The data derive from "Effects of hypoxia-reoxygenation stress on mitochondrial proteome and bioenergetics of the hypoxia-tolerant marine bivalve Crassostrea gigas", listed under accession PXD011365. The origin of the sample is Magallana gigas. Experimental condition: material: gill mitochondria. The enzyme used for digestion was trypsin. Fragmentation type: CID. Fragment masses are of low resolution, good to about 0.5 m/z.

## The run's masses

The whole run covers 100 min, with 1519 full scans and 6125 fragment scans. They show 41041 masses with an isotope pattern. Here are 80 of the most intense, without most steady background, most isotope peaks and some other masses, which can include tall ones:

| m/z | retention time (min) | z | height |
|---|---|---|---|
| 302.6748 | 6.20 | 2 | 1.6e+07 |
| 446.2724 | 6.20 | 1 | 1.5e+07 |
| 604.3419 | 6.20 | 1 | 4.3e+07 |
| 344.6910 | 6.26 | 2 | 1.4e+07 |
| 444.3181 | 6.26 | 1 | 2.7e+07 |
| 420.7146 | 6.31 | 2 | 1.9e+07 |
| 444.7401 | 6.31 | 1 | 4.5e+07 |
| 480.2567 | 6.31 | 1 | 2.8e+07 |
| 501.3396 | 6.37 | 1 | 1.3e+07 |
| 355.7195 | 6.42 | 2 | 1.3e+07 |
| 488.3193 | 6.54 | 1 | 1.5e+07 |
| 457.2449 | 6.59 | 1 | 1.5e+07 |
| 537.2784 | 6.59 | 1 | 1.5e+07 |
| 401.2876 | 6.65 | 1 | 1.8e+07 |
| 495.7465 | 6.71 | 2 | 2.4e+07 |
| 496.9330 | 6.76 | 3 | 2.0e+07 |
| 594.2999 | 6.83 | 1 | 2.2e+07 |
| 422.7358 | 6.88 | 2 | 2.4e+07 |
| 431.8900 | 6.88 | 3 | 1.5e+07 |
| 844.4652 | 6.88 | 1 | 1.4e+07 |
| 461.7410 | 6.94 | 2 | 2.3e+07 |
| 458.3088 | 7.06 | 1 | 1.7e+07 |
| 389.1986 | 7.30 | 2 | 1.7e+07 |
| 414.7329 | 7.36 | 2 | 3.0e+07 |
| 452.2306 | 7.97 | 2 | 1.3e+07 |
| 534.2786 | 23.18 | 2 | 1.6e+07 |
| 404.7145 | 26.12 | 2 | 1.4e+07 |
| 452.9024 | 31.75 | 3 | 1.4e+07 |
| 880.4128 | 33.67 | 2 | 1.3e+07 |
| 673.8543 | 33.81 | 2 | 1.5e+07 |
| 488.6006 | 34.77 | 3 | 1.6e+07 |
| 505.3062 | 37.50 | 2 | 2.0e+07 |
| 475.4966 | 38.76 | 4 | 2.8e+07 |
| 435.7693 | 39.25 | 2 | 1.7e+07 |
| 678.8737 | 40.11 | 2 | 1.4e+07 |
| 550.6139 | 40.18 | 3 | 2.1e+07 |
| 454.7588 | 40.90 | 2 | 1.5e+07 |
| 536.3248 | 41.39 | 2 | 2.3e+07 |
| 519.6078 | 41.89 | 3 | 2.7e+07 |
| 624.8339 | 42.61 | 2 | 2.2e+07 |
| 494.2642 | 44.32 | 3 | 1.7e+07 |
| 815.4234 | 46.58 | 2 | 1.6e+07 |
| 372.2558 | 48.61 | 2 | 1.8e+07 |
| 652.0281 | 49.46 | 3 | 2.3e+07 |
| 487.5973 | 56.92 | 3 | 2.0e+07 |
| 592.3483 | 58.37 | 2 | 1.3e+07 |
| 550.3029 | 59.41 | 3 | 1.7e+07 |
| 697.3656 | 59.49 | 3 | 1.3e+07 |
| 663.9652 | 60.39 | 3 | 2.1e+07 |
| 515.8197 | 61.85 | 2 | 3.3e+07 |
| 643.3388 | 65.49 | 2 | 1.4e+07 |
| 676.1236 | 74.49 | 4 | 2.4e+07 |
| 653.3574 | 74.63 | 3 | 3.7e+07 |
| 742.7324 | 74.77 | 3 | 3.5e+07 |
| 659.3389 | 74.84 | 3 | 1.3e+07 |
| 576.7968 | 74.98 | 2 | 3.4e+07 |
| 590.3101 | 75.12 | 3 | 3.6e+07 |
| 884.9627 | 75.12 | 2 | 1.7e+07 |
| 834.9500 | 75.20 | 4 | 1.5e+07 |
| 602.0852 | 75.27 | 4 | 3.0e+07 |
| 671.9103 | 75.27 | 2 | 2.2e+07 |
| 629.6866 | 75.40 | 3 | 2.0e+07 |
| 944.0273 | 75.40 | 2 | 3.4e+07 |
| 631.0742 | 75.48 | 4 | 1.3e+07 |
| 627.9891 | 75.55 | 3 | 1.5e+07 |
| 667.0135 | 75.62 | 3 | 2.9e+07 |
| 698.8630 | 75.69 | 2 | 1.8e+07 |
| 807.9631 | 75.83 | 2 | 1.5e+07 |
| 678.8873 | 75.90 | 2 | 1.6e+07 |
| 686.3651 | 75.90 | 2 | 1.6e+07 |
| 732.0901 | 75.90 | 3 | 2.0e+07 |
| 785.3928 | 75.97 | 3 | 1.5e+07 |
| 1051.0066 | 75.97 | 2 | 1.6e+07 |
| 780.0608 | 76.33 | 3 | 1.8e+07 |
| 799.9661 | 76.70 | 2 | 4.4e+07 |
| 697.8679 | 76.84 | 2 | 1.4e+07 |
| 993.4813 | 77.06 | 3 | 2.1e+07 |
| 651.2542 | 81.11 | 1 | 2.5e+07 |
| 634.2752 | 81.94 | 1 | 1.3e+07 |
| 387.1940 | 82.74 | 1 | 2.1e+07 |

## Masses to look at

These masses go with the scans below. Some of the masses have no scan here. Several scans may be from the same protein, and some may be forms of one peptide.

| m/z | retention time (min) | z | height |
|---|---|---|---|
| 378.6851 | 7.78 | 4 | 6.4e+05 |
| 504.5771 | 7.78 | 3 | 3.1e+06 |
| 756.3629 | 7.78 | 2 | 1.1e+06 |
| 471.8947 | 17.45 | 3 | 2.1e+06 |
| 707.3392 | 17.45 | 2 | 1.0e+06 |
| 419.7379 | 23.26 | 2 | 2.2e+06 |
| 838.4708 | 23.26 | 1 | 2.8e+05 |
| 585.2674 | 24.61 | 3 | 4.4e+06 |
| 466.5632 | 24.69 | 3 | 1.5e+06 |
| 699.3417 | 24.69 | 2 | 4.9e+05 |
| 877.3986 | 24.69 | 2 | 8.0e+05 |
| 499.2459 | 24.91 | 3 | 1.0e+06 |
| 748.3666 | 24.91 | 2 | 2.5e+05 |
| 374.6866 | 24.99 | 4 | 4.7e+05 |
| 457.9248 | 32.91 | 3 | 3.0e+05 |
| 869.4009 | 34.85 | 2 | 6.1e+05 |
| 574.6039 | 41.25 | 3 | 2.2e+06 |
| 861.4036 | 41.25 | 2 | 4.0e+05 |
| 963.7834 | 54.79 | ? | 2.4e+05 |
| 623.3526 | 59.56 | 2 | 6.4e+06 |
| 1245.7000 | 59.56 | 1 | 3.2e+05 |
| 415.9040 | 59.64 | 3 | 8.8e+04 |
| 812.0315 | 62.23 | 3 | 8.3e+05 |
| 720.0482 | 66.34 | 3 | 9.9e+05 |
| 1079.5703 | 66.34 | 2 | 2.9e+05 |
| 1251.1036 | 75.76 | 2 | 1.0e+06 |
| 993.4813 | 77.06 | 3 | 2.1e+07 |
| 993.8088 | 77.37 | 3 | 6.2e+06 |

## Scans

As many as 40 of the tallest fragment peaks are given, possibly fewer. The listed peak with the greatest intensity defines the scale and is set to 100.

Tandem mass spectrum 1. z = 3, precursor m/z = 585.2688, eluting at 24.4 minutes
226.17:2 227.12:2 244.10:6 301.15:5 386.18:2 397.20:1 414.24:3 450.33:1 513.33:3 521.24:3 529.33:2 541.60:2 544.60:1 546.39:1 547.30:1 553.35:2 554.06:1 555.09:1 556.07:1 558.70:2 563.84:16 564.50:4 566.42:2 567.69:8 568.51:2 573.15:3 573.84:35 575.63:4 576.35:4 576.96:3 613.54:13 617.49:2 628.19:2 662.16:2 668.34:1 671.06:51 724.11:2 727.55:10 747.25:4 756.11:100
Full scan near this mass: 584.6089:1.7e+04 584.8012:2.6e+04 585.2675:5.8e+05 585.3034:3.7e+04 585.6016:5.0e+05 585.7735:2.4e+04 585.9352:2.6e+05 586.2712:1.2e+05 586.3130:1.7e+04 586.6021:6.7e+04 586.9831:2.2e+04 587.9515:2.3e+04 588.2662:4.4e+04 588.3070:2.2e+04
Ions assigned: 521.24 y4, 513.33 y8(2+), 563.84 y9(2+) +T, 613.54 y10(2+) +V, 671.06 y11(2+) +D, 727.55 y12(2+) +L, 756.11 y13(2+) +G, 244.10 b2 +DQ, 301.15 b3 +G, 414.24 b4 +L, 529.33 b5 +D, 617.49 b11(2+), 386.18 a4
ID: DQGLDVTKDNM(ox)AM(ox)QR, 0.99
From: Stress-70 protein, mitochondrial (CGI_10016162, K1P9D0, Magallana gigas)

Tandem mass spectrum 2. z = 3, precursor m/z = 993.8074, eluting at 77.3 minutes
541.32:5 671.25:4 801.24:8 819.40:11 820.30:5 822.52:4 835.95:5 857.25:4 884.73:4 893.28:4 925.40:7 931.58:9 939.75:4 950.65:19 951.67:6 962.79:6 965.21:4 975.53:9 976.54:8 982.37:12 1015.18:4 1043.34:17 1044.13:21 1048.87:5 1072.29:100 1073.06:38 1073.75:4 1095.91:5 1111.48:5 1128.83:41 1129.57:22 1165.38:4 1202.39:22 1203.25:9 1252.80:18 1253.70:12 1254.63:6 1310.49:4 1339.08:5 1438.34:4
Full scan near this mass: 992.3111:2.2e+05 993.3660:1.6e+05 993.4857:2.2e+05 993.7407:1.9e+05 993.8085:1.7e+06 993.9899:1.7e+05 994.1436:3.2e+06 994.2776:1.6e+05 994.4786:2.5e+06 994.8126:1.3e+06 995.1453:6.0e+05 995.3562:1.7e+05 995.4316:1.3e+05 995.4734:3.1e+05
Ions assigned: 950.65 y16(2+), 1015.18 y17(2+) +E, 1072.29 y19(2+) +GG, 1128.83 y20(2+) +L, 1202.39 y21(2+) +F, 1252.80 y22(2+) +T, 1310.49 y23(2+) +D, 931.58 y25(3+) +N(deam)G, 819.40 y14(2+) or b8-H2O, 1043.34 y18(2+) or b20-H2O(2+)
ID: STN(deam)GDTFLGGEDFDNALVTFLANEFKR, 0.60 / STNGDTFLGGEDFDN(deam)ALVTFLANEFKR, 0.10 / STNGDTFLGGEDFDNALVTFLAN(deam)EFKR, 0.05
Localization is not certain.
From: Stress-70 protein, mitochondrial (CGI_10016162, K1P9D0, Magallana gigas), if the peptide is right

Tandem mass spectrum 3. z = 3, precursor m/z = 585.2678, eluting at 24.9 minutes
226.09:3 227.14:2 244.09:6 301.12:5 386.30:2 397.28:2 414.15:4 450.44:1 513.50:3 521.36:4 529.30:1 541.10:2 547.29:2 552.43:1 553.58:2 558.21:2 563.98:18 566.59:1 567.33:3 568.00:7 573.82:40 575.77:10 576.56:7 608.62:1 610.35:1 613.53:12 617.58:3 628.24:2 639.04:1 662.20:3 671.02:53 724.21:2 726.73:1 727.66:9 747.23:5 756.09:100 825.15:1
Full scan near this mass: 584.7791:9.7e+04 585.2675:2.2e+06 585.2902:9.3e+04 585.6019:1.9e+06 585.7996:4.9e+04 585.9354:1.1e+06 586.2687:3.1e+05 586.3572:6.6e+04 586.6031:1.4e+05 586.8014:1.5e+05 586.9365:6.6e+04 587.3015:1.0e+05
The same precursor as scan 1 and at about the same time. Shared peaks include scan 1's b4, y4, y8(2+), y9(2+), y10(2+), y11(2+), y12(2+) and y13(2+).
Ions assigned: 521.36 y4, 513.50 y8(2+), 563.98 y9(2+) +T, 613.53 y10(2+) +V, 671.02 y11(2+) +D, 727.66 y12(2+) +L, 756.09 y13(2+) +G, 244.09 b2 +DQ, 301.12 b3 +G, 414.15 b4 +L, 226.09 b2-H2O
ID: DQGLDVTKDNM(ox)AM(ox)QR, 0.99
From: Stress-70 protein, mitochondrial (CGI_10016162, K1P9D0, Magallana gigas)

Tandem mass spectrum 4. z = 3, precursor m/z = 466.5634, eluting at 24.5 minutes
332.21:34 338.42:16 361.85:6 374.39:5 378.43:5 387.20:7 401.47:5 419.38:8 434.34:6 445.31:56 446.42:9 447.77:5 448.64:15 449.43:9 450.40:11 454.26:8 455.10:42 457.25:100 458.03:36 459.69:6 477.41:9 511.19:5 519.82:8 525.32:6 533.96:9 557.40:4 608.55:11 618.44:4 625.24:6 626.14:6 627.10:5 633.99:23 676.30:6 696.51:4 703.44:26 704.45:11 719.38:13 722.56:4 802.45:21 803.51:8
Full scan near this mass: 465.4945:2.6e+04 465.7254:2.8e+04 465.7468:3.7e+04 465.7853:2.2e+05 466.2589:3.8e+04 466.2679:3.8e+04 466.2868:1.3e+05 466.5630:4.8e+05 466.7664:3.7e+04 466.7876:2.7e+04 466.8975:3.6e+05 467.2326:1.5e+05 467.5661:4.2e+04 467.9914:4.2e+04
Ions assigned: 332.21 y3 +GQK, 445.31 y4 +L, 608.55 y5 +Y, 722.56 y6 +N, 361.85 y6(2+), 419.38 y7(2+) +D, 455.10 y8(2+) +A, 633.99 y11(2+) +KET, 676.30 b6, 477.41 b8(2+) +NY, 533.96 b9(2+) +L, 446.42 y4 13C
ID: MKETADNYLGQK, 0.99
From: Stress-70 protein, mitochondrial (CGI_10016162, K1P9D0, Magallana gigas)

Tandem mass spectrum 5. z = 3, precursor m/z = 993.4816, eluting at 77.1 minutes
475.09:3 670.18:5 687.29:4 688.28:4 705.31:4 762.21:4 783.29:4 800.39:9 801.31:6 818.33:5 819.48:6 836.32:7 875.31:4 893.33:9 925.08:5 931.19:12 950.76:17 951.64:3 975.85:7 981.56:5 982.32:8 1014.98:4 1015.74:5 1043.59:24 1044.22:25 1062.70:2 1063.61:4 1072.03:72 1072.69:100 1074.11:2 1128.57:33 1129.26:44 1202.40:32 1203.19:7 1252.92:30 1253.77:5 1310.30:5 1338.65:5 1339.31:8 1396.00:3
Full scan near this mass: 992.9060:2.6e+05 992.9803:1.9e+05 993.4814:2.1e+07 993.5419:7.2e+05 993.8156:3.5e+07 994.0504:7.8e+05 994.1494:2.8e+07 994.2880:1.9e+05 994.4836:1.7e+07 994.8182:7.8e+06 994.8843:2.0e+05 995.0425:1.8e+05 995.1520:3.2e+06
Ions assigned: 762.21 y13(2+), 950.76 y16(2+) +DFD, 1014.98 y17(2+) +E, 1043.59 y18(2+) +G, 1072.03 y19(2+) +G, 1128.57 y20(2+) +L, 1202.40 y21(2+) +F, 1252.92 y22(2+) +T, 1310.30 y23(2+) +D, 931.19 y25(3+) +NG, 475.09 b5, 836.32 b8 +TFL, 893.33 b9 +G, 818.33 b8-H2O, 875.31 b9-H2O
ID: STNGDTFLGGEDFDNALVTFLANEFKR, 0.90
From: Stress-70 protein, mitochondrial (CGI_10016162, K1P9D0, Magallana gigas)

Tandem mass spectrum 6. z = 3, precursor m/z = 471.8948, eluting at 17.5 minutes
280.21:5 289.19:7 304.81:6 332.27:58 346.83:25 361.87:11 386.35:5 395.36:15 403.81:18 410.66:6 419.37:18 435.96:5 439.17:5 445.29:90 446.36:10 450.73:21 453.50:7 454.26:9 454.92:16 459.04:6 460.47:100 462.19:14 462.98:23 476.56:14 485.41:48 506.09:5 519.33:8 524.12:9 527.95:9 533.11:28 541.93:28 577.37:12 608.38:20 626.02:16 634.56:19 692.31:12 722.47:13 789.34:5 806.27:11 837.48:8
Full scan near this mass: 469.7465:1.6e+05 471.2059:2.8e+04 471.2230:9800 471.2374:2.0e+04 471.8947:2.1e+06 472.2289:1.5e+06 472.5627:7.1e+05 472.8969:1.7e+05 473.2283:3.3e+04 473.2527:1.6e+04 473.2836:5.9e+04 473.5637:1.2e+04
Relative to scan 4, the neutral mass is about 15.99 Da heavier. Shared peaks include scan 4's y3, y4, y5, y6, y6(2+), y7(2+) and y8(2+). Shifted by that mass, divided by the ion's charge: scan 4's b6 to 692.31, b8(2+) to 485.41, b9(2+) to 541.93.
Ions assigned: 332.27 y3 +GQK, 445.29 y4 +L, 608.38 y5 +Y, 304.81 y5(2+), 722.47 y6 +N, 361.87 y6(2+), 837.48 y7 +D, 419.37 y7(2+), 454.92 y8(2+) +A, 577.37 b5, 289.19 b5(2+), 692.31 b6 +D, 346.83 b6(2+), 806.27 b7 +N, 403.81 b7(2+), 485.41 b8(2+) +Y, 541.93 b9(2+) +L, 634.56 b11(2+) +GQ, 789.34 b7-NH3, 446.36 y4 13C
ID: M(ox)KETADNYLGQK, 0.99
From: Stress-70 protein, mitochondrial (CGI_10016162, K1P9D0, Magallana gigas)

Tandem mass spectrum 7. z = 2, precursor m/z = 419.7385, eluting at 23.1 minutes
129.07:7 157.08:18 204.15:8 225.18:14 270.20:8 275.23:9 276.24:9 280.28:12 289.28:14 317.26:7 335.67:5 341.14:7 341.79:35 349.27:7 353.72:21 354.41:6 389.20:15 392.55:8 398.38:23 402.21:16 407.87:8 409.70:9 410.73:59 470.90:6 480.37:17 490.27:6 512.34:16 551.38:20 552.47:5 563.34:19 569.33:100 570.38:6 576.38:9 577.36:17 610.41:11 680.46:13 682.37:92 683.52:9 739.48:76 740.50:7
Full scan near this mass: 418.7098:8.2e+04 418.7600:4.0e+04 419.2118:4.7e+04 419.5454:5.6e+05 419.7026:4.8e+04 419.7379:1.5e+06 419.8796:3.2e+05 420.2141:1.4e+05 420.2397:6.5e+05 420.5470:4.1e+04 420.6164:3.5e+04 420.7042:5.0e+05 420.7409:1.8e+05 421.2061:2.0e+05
Ions assigned: 349.27 y3 +TTK, 512.34 y4 +Y, 569.33 y5 +G, 682.37 y6 +L, 341.79 y6(2+), 739.48 y7 +G, 157.08 b2 +VG, 270.20 b3 +L, 490.27 b5 +GY, 563.34 a6, 410.73 precursor-H2O(2+), 570.38 y5 13C, 683.52 y6 13C, 740.50 y7 13C
ID: VGLGYTTK, 0.99
From: Voltage-dependent anion-selective channel protein 2 (CGI_10008722, K1QXY2, Magallana gigas)

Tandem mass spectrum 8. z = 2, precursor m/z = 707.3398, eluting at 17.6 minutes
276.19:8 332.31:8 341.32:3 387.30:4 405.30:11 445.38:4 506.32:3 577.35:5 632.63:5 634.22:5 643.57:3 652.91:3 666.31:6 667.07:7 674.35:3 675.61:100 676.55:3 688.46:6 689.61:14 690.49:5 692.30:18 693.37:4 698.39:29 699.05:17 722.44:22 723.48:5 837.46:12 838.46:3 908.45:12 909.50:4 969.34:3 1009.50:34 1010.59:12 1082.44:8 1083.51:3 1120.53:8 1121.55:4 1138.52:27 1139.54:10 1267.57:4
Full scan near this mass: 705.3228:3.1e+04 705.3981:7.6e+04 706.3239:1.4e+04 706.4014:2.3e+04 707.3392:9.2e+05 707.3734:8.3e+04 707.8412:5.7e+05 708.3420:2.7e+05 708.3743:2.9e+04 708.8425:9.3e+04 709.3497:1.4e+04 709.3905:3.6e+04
The same neutral mass as scan 6, in a different charge state and at about the same time. Recurring here: that scan's b5, b6, y3, y4, y6 and y7.
Ions assigned: 332.31 y3 +GQK, 445.38 y4 +L, 722.44 y6 +NY, 837.46 y7 +D, 908.45 y8 +A, 1009.50 y9 +T, 1138.52 y10 +E, 276.19 b2 +M(ox)K, 405.30 b3 +E, 506.32 b4 +T, 577.35 b5 +A, 692.30 b6 +D, 969.34 b8 +NY, 1082.44 b9 +L, 1267.57 b11 +GQ, 1120.53 y10-H2O, 387.30 b3-H2O, 674.35 b6-H2O, 698.39 precursor-H2O(2+), 693.37 b6 13C, 723.48 y6 13C, 838.46 y7 13C, 909.50 y8 13C, 1010.59 y9 13C, 1083.51 b9 13C
ID: M(ox)KETADNYLGQK, 0.99
From: Stress-70 protein, mitochondrial (CGI_10016162, K1P9D0, Magallana gigas)

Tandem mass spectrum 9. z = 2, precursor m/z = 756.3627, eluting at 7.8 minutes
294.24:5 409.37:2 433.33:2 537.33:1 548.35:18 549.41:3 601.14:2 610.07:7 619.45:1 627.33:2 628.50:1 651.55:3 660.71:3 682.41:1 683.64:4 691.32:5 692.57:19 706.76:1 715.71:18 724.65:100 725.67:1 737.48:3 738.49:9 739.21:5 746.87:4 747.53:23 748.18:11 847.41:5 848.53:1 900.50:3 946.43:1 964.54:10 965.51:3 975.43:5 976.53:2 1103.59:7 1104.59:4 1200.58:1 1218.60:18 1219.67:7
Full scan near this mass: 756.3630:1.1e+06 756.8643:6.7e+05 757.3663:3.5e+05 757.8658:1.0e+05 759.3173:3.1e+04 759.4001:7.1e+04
Ions assigned: 294.24 y2 +M(ox)K, 409.37 y3 +D, 537.33 y4 +K, 964.54 y8, 548.35 b4, 847.41 b7 +AEV, 975.43 b8 +Q, 1103.59 b9 +K, 1218.60 b10 +D, 1200.58 b10-H2O, 747.53 precursor-H2O(2+), 549.41 b4 13C, 848.53 b7 13C, 965.51 y8 13C, 976.53 b8 13C, 1104.59 b9 13C, 1219.67 b10 13C
ID: RFEDAEVQKDM(ox)K, 0.99
From: Stress-70 protein, mitochondrial (CGI_10016162, K1P9D0, Magallana gigas)

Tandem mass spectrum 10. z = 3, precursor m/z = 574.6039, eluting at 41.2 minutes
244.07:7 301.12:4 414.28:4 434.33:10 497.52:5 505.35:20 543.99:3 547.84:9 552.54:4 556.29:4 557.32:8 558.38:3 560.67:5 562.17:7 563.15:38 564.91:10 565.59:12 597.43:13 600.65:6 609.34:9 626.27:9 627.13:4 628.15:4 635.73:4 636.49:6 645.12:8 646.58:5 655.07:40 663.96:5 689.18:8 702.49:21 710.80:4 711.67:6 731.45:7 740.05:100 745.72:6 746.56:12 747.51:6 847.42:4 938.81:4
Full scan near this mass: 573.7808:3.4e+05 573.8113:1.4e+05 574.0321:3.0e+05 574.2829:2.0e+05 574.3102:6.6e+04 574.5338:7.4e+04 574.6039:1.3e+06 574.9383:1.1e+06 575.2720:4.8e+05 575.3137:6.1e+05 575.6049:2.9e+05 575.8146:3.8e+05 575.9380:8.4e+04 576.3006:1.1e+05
Compared with scan 3, the neutral mass is about 31.99 Da lighter. Shared peaks include that scan's b2, b3 and b4. Moved by the same mass, divided by the ion's charge: scan 3's y8(2+) to 497.52, y9(2+) to 547.84, y10(2+) to 597.43, y11(2+) to 655.07, y12(2+) to 711.67.
Ions assigned: 434.33 y3 +MQR, 505.35 y4 +A, 497.52 y8(2+), 547.84 y9(2+) +T, 597.43 y10(2+) +V, 655.07 y11(2+) +D, 711.67 y12(2+) +L, 740.05 y13(2+) +G, 244.07 b2 +DQ, 301.12 b3 +G, 414.28 b4 +L, 543.99 b10(2+), 609.34 b11(2+) +M, 645.12 b12(2+) +A, 847.42 y7-H2O
ID: DQGLDVTKDNMAMQR, 0.99
From: Stress-70 protein, mitochondrial (CGI_10016162, K1P9D0, Magallana gigas)

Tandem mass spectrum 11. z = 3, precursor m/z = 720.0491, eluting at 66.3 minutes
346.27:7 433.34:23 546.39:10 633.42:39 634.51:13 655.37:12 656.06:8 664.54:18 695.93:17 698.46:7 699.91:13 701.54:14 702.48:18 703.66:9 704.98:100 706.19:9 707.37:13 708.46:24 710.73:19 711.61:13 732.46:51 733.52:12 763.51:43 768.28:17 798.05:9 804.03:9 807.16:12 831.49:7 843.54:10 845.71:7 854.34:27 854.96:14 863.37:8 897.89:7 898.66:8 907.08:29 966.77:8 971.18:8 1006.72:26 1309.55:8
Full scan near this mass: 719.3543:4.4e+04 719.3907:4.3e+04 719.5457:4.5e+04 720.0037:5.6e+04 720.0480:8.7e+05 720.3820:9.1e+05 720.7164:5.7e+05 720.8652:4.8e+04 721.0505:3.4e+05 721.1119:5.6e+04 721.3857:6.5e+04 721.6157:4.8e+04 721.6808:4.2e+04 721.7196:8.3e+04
Ions assigned: 346.27 y3 +QAK, 433.34 y4 +S, 546.39 y5 +L, 633.42 y6 +S, 732.46 y7 +V, 831.49 y8 +V, 695.93 y13(2+), 966.77 y18(2+), 655.37 b6, 664.54 b12(2+), 763.51 b14(2+) +VV, 807.16 b15(2+) +S, 863.37 b16(2+) +L, 907.08 b17(2+) +S, 971.18 b18(2+) +Q, 1006.72 b19(2+) +A, 843.54 y16-H2O(2+), 704.98 b13-H2O(2+), 798.05 b15-H2O(2+), 897.89 b17-H2O(2+), 634.51 y6 13C, 733.52 y7 13C
ID: LLVEEAINEDNSVVSLSQAK, 0.90
From: vesicle-fusing ATPase (CGI_10015152, K1PVA1, Magallana gigas)

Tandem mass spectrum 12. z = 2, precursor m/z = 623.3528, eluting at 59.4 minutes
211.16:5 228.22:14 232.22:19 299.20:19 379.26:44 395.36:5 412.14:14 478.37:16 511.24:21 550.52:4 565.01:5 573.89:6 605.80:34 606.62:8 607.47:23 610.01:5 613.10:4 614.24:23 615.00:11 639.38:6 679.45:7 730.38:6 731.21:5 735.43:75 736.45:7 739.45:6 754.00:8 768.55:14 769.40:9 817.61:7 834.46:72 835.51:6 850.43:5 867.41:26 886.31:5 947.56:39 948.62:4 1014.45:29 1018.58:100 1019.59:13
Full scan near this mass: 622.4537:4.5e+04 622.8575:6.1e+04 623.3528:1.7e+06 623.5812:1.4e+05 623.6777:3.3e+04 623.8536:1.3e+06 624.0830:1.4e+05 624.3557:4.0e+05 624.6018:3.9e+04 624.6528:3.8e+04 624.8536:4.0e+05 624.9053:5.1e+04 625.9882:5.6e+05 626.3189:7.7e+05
Ions assigned: 232.22 y2 +GR, 379.26 y3 +F, 478.37 y4 +V, 607.47 y5 +E, 735.43 y6 +Q, 834.46 y7 +V, 947.56 y8 +L, 1018.58 y9 +A, 573.89 y10(2+) +Q, 228.22 b2 +VQ, 299.20 b3 +A, 412.14 b4 +L, 511.24 b5 +V, 639.38 b6 +Q, 768.55 b7 +E, 867.41 b8 +V, 1014.45 b9 +F, 565.01 y10-H2O(2+), 211.16 b2-NH3, 395.36 b4-NH3, 850.43 b8-NH3, 614.24 precursor-H2O(2+), 736.45 y6 13C, 835.51 y7 13C, 948.62 y8 13C, 1019.59 y9 13C
ID: VQALVQEVFGR, 0.99
From: Stress-70 protein, mitochondrial (CGI_10016162, K1P9D0, Magallana gigas)

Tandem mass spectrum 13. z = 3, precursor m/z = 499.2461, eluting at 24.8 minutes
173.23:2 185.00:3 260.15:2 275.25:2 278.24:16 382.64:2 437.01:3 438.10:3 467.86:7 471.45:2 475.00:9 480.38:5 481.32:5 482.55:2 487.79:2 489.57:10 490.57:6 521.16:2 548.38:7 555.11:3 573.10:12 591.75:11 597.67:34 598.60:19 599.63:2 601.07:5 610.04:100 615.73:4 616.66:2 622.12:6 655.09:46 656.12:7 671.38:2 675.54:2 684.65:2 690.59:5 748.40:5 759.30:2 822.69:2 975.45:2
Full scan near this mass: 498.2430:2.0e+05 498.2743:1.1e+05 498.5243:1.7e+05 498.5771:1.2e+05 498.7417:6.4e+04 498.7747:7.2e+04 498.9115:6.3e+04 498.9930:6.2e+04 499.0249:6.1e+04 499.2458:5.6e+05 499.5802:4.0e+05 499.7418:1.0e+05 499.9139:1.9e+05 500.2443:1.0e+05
Against scan 9, this peptide measures about 15.99 Da lighter. Shared peaks include that scan's b4 and b8. Moved by the same mass: scan 9's y2 to 278.24, y4 to 521.16.
Ions assigned: 278.24 y2 +MK, 521.16 y4 +KD, 475.00 y8(2+), 548.38 b4, 975.45 b8, 610.04 b10(2+) +KD, 675.54 b11(2+) +M
ID: RFEDAEVQKDMK, 0.90
From: Stress-70 protein, mitochondrial (CGI_10016162, K1P9D0, Magallana gigas)

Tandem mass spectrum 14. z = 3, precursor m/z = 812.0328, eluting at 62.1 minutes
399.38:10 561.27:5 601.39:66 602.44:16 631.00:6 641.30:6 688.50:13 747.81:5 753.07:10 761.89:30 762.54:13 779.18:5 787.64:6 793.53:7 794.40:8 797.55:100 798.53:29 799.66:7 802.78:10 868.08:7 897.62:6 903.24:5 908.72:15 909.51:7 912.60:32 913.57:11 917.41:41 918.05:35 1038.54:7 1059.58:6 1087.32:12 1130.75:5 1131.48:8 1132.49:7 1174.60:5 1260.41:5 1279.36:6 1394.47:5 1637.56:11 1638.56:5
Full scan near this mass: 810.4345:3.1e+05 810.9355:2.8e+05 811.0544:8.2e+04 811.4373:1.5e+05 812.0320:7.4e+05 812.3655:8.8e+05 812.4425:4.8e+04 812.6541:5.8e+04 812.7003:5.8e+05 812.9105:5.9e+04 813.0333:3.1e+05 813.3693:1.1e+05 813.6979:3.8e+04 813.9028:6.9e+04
Ions assigned: 601.39 y5, 797.55 y7 +PV, 399.38 y7(2+), 912.60 y8 +D, 1059.58 y9 +F, 1174.60 y10 +D, 897.62 y15(2+), 1038.54 y18(2+) +PNA, 641.30 b6, 1131.48 b10, 631.00 b11(2+) +E, 688.50 b12(2+) +D, 761.89 b13(2+) +F, 1637.56 b14 +D, 868.08 b15(2+) +P, 917.41 b16(2+) +V, 1130.75 b20(2+), 753.07 b13-H2O(2+), 908.72 b16-H2O(2+), 1087.32 b19(2+) or y19-H2O(2+), 602.44 y5 13C, 798.53 y7 13C, 913.57 y8 13C, 1132.49 b10 13C, 1638.56 b14 13C
ID: DKDPNADM(ox)EVEDFDPVPEISR, 0.99
From: vesicle-fusing ATPase (CGI_10015152, K1PVA1, Magallana gigas)

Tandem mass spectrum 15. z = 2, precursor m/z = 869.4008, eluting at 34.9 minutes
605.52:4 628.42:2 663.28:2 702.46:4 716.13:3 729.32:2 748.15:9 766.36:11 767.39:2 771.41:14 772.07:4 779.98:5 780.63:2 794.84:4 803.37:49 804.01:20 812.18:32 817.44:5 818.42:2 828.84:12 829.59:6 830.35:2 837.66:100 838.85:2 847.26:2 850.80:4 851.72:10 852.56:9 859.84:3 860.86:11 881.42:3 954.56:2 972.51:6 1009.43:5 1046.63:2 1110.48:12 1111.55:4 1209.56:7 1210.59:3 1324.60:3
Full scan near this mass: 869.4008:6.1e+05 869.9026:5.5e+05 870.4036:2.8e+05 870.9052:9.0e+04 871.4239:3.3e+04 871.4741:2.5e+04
Ions assigned: 766.36 y6, 881.42 y7 +D, 1009.43 y8 +K, 1110.48 y9 +T, 1209.56 y10 +V, 605.52 y10(2+), 1324.60 y11 +D, 748.15 y13(2+) +GL, 812.18 y14(2+) +Q, 729.32 b7, 972.51 b9 +KD, 767.39 y6 13C, 1111.55 y9 13C, 1210.59 y10 13C
ID: DQGLDVTKDNMAM(ox)QR, 0.50 / DQGLDVTKDNM(ox)AMQR, 0.50
Localization is not certain.
From: Stress-70 protein, mitochondrial (CGI_10016162, K1P9D0, Magallana gigas)

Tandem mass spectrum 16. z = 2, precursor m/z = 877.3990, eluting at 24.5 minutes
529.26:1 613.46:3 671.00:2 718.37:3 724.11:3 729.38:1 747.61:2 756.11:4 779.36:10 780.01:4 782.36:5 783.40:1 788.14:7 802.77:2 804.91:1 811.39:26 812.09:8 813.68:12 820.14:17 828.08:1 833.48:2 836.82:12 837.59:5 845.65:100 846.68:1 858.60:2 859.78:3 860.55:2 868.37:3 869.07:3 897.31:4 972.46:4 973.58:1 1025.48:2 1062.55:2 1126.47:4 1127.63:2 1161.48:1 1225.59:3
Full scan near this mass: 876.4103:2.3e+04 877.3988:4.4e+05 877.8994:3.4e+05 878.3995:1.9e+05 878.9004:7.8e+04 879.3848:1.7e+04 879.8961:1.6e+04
Same neutral mass as scan 1, in a different charge state and at about the same time. Shared peaks include that scan's b5, y10(2+) and y11(2+).
Ions assigned: 782.36 y6, 897.31 y7 +D, 1126.47 y9 +TK, 1225.59 y10 +V, 613.46 y10(2+), 671.00 y11(2+) +D, 820.14 y14(2+) +QGL, 529.26 b5, 729.38 b7 +VT, 972.46 b9 +KD, 868.37 precursor-H2O(2+), 783.40 y6 13C, 973.58 b9 13C, 1127.63 y9 13C
ID: DQGLDVTKDNM(ox)AM(ox)QR, 0.99
From: Stress-70 protein, mitochondrial (CGI_10016162, K1P9D0, Magallana gigas)

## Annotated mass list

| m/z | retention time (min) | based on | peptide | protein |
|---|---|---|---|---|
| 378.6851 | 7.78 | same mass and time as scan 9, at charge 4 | RFEDAEVQKDM(ox)K | Stress-70 protein, mitochondrial (K1P9D0) |
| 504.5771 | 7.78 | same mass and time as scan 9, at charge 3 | RFEDAEVQKDM(ox)K | Stress-70 protein, mitochondrial (K1P9D0) |
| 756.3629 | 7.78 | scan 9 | RFEDAEVQKDM(ox)K | Stress-70 protein, mitochondrial (K1P9D0) |
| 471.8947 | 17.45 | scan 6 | M(ox)KETADNYLGQK | Stress-70 protein, mitochondrial (K1P9D0) |
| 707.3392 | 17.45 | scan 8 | M(ox)KETADNYLGQK | Stress-70 protein, mitochondrial (K1P9D0) |
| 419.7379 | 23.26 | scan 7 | VGLGYTTK | Voltage-dependent anion-selective channel protein 2 (K1QXY2) |
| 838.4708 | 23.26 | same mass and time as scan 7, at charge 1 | VGLGYTTK | Voltage-dependent anion-selective channel protein 2 (K1QXY2) |
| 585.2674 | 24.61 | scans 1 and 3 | DQGLDVTKDNM(ox)AM(ox)QR | Stress-70 protein, mitochondrial (K1P9D0) |
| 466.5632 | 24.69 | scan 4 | MKETADNYLGQK | Stress-70 protein, mitochondrial (K1P9D0) |
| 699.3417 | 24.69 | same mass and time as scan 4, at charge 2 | MKETADNYLGQK | Stress-70 protein, mitochondrial (K1P9D0) |
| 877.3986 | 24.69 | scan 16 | DQGLDVTKDNM(ox)AM(ox)QR | Stress-70 protein, mitochondrial (K1P9D0) |
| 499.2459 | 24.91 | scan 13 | RFEDAEVQKDMK | Stress-70 protein, mitochondrial (K1P9D0) |
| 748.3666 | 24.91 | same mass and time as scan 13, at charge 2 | RFEDAEVQKDMK | Stress-70 protein, mitochondrial (K1P9D0) |
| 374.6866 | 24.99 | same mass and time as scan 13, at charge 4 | RFEDAEVQKDMK | Stress-70 protein, mitochondrial (K1P9D0) |
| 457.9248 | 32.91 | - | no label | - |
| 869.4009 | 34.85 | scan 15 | DQGLDVTKDNMAM(ox)QR (site uncertain) | Stress-70 protein, mitochondrial (K1P9D0) |
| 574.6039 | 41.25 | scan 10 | DQGLDVTKDNMAMQR | Stress-70 protein, mitochondrial (K1P9D0) |
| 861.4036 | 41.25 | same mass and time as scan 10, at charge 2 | DQGLDVTKDNMAMQR | Stress-70 protein, mitochondrial (K1P9D0) |
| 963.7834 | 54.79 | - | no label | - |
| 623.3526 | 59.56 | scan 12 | VQALVQEVFGR | Stress-70 protein, mitochondrial (K1P9D0) |
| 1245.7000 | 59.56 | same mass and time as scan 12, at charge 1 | VQALVQEVFGR | Stress-70 protein, mitochondrial (K1P9D0) |
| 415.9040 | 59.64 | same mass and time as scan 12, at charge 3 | VQALVQEVFGR | Stress-70 protein, mitochondrial (K1P9D0) |
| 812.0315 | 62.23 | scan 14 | DKDPNADM(ox)EVEDFDPVPEISR | vesicle-fusing ATPase (K1PVA1) |
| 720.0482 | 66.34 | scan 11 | LLVEEAINEDNSVVSLSQAK | vesicle-fusing ATPase (K1PVA1) |
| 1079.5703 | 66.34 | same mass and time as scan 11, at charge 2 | LLVEEAINEDNSVVSLSQAK | vesicle-fusing ATPase (K1PVA1) |
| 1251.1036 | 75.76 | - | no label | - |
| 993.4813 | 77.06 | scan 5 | STNGDTFLGGEDFDNALVTFLANEFKR | Stress-70 protein, mitochondrial (K1P9D0) |
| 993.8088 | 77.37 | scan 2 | STN(deam)GDTFLGGEDFDNALVTFLANEFKR (uncertain) | Stress-70 protein, mitochondrial (K1P9D0), if the peptide is right |

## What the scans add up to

- Scans 1, 3, 4, 5, 6, 8, 9, 10, 12, 13, 15 and 16: 5 peptides of Stress-70 protein, mitochondrial (CGI_10016162, K1P9D0, Magallana gigas). These scans cover residues 143-154, 190-201, 282-323 and 411-421 of its 703 residues. Scan 2 may belong here too.
- Scans 11 and 14: 2 peptides of vesicle-fusing ATPase (CGI_10015152, K1PVA1, Magallana gigas). These scans cover residues 23-42 and 711-731 of its 799 residues.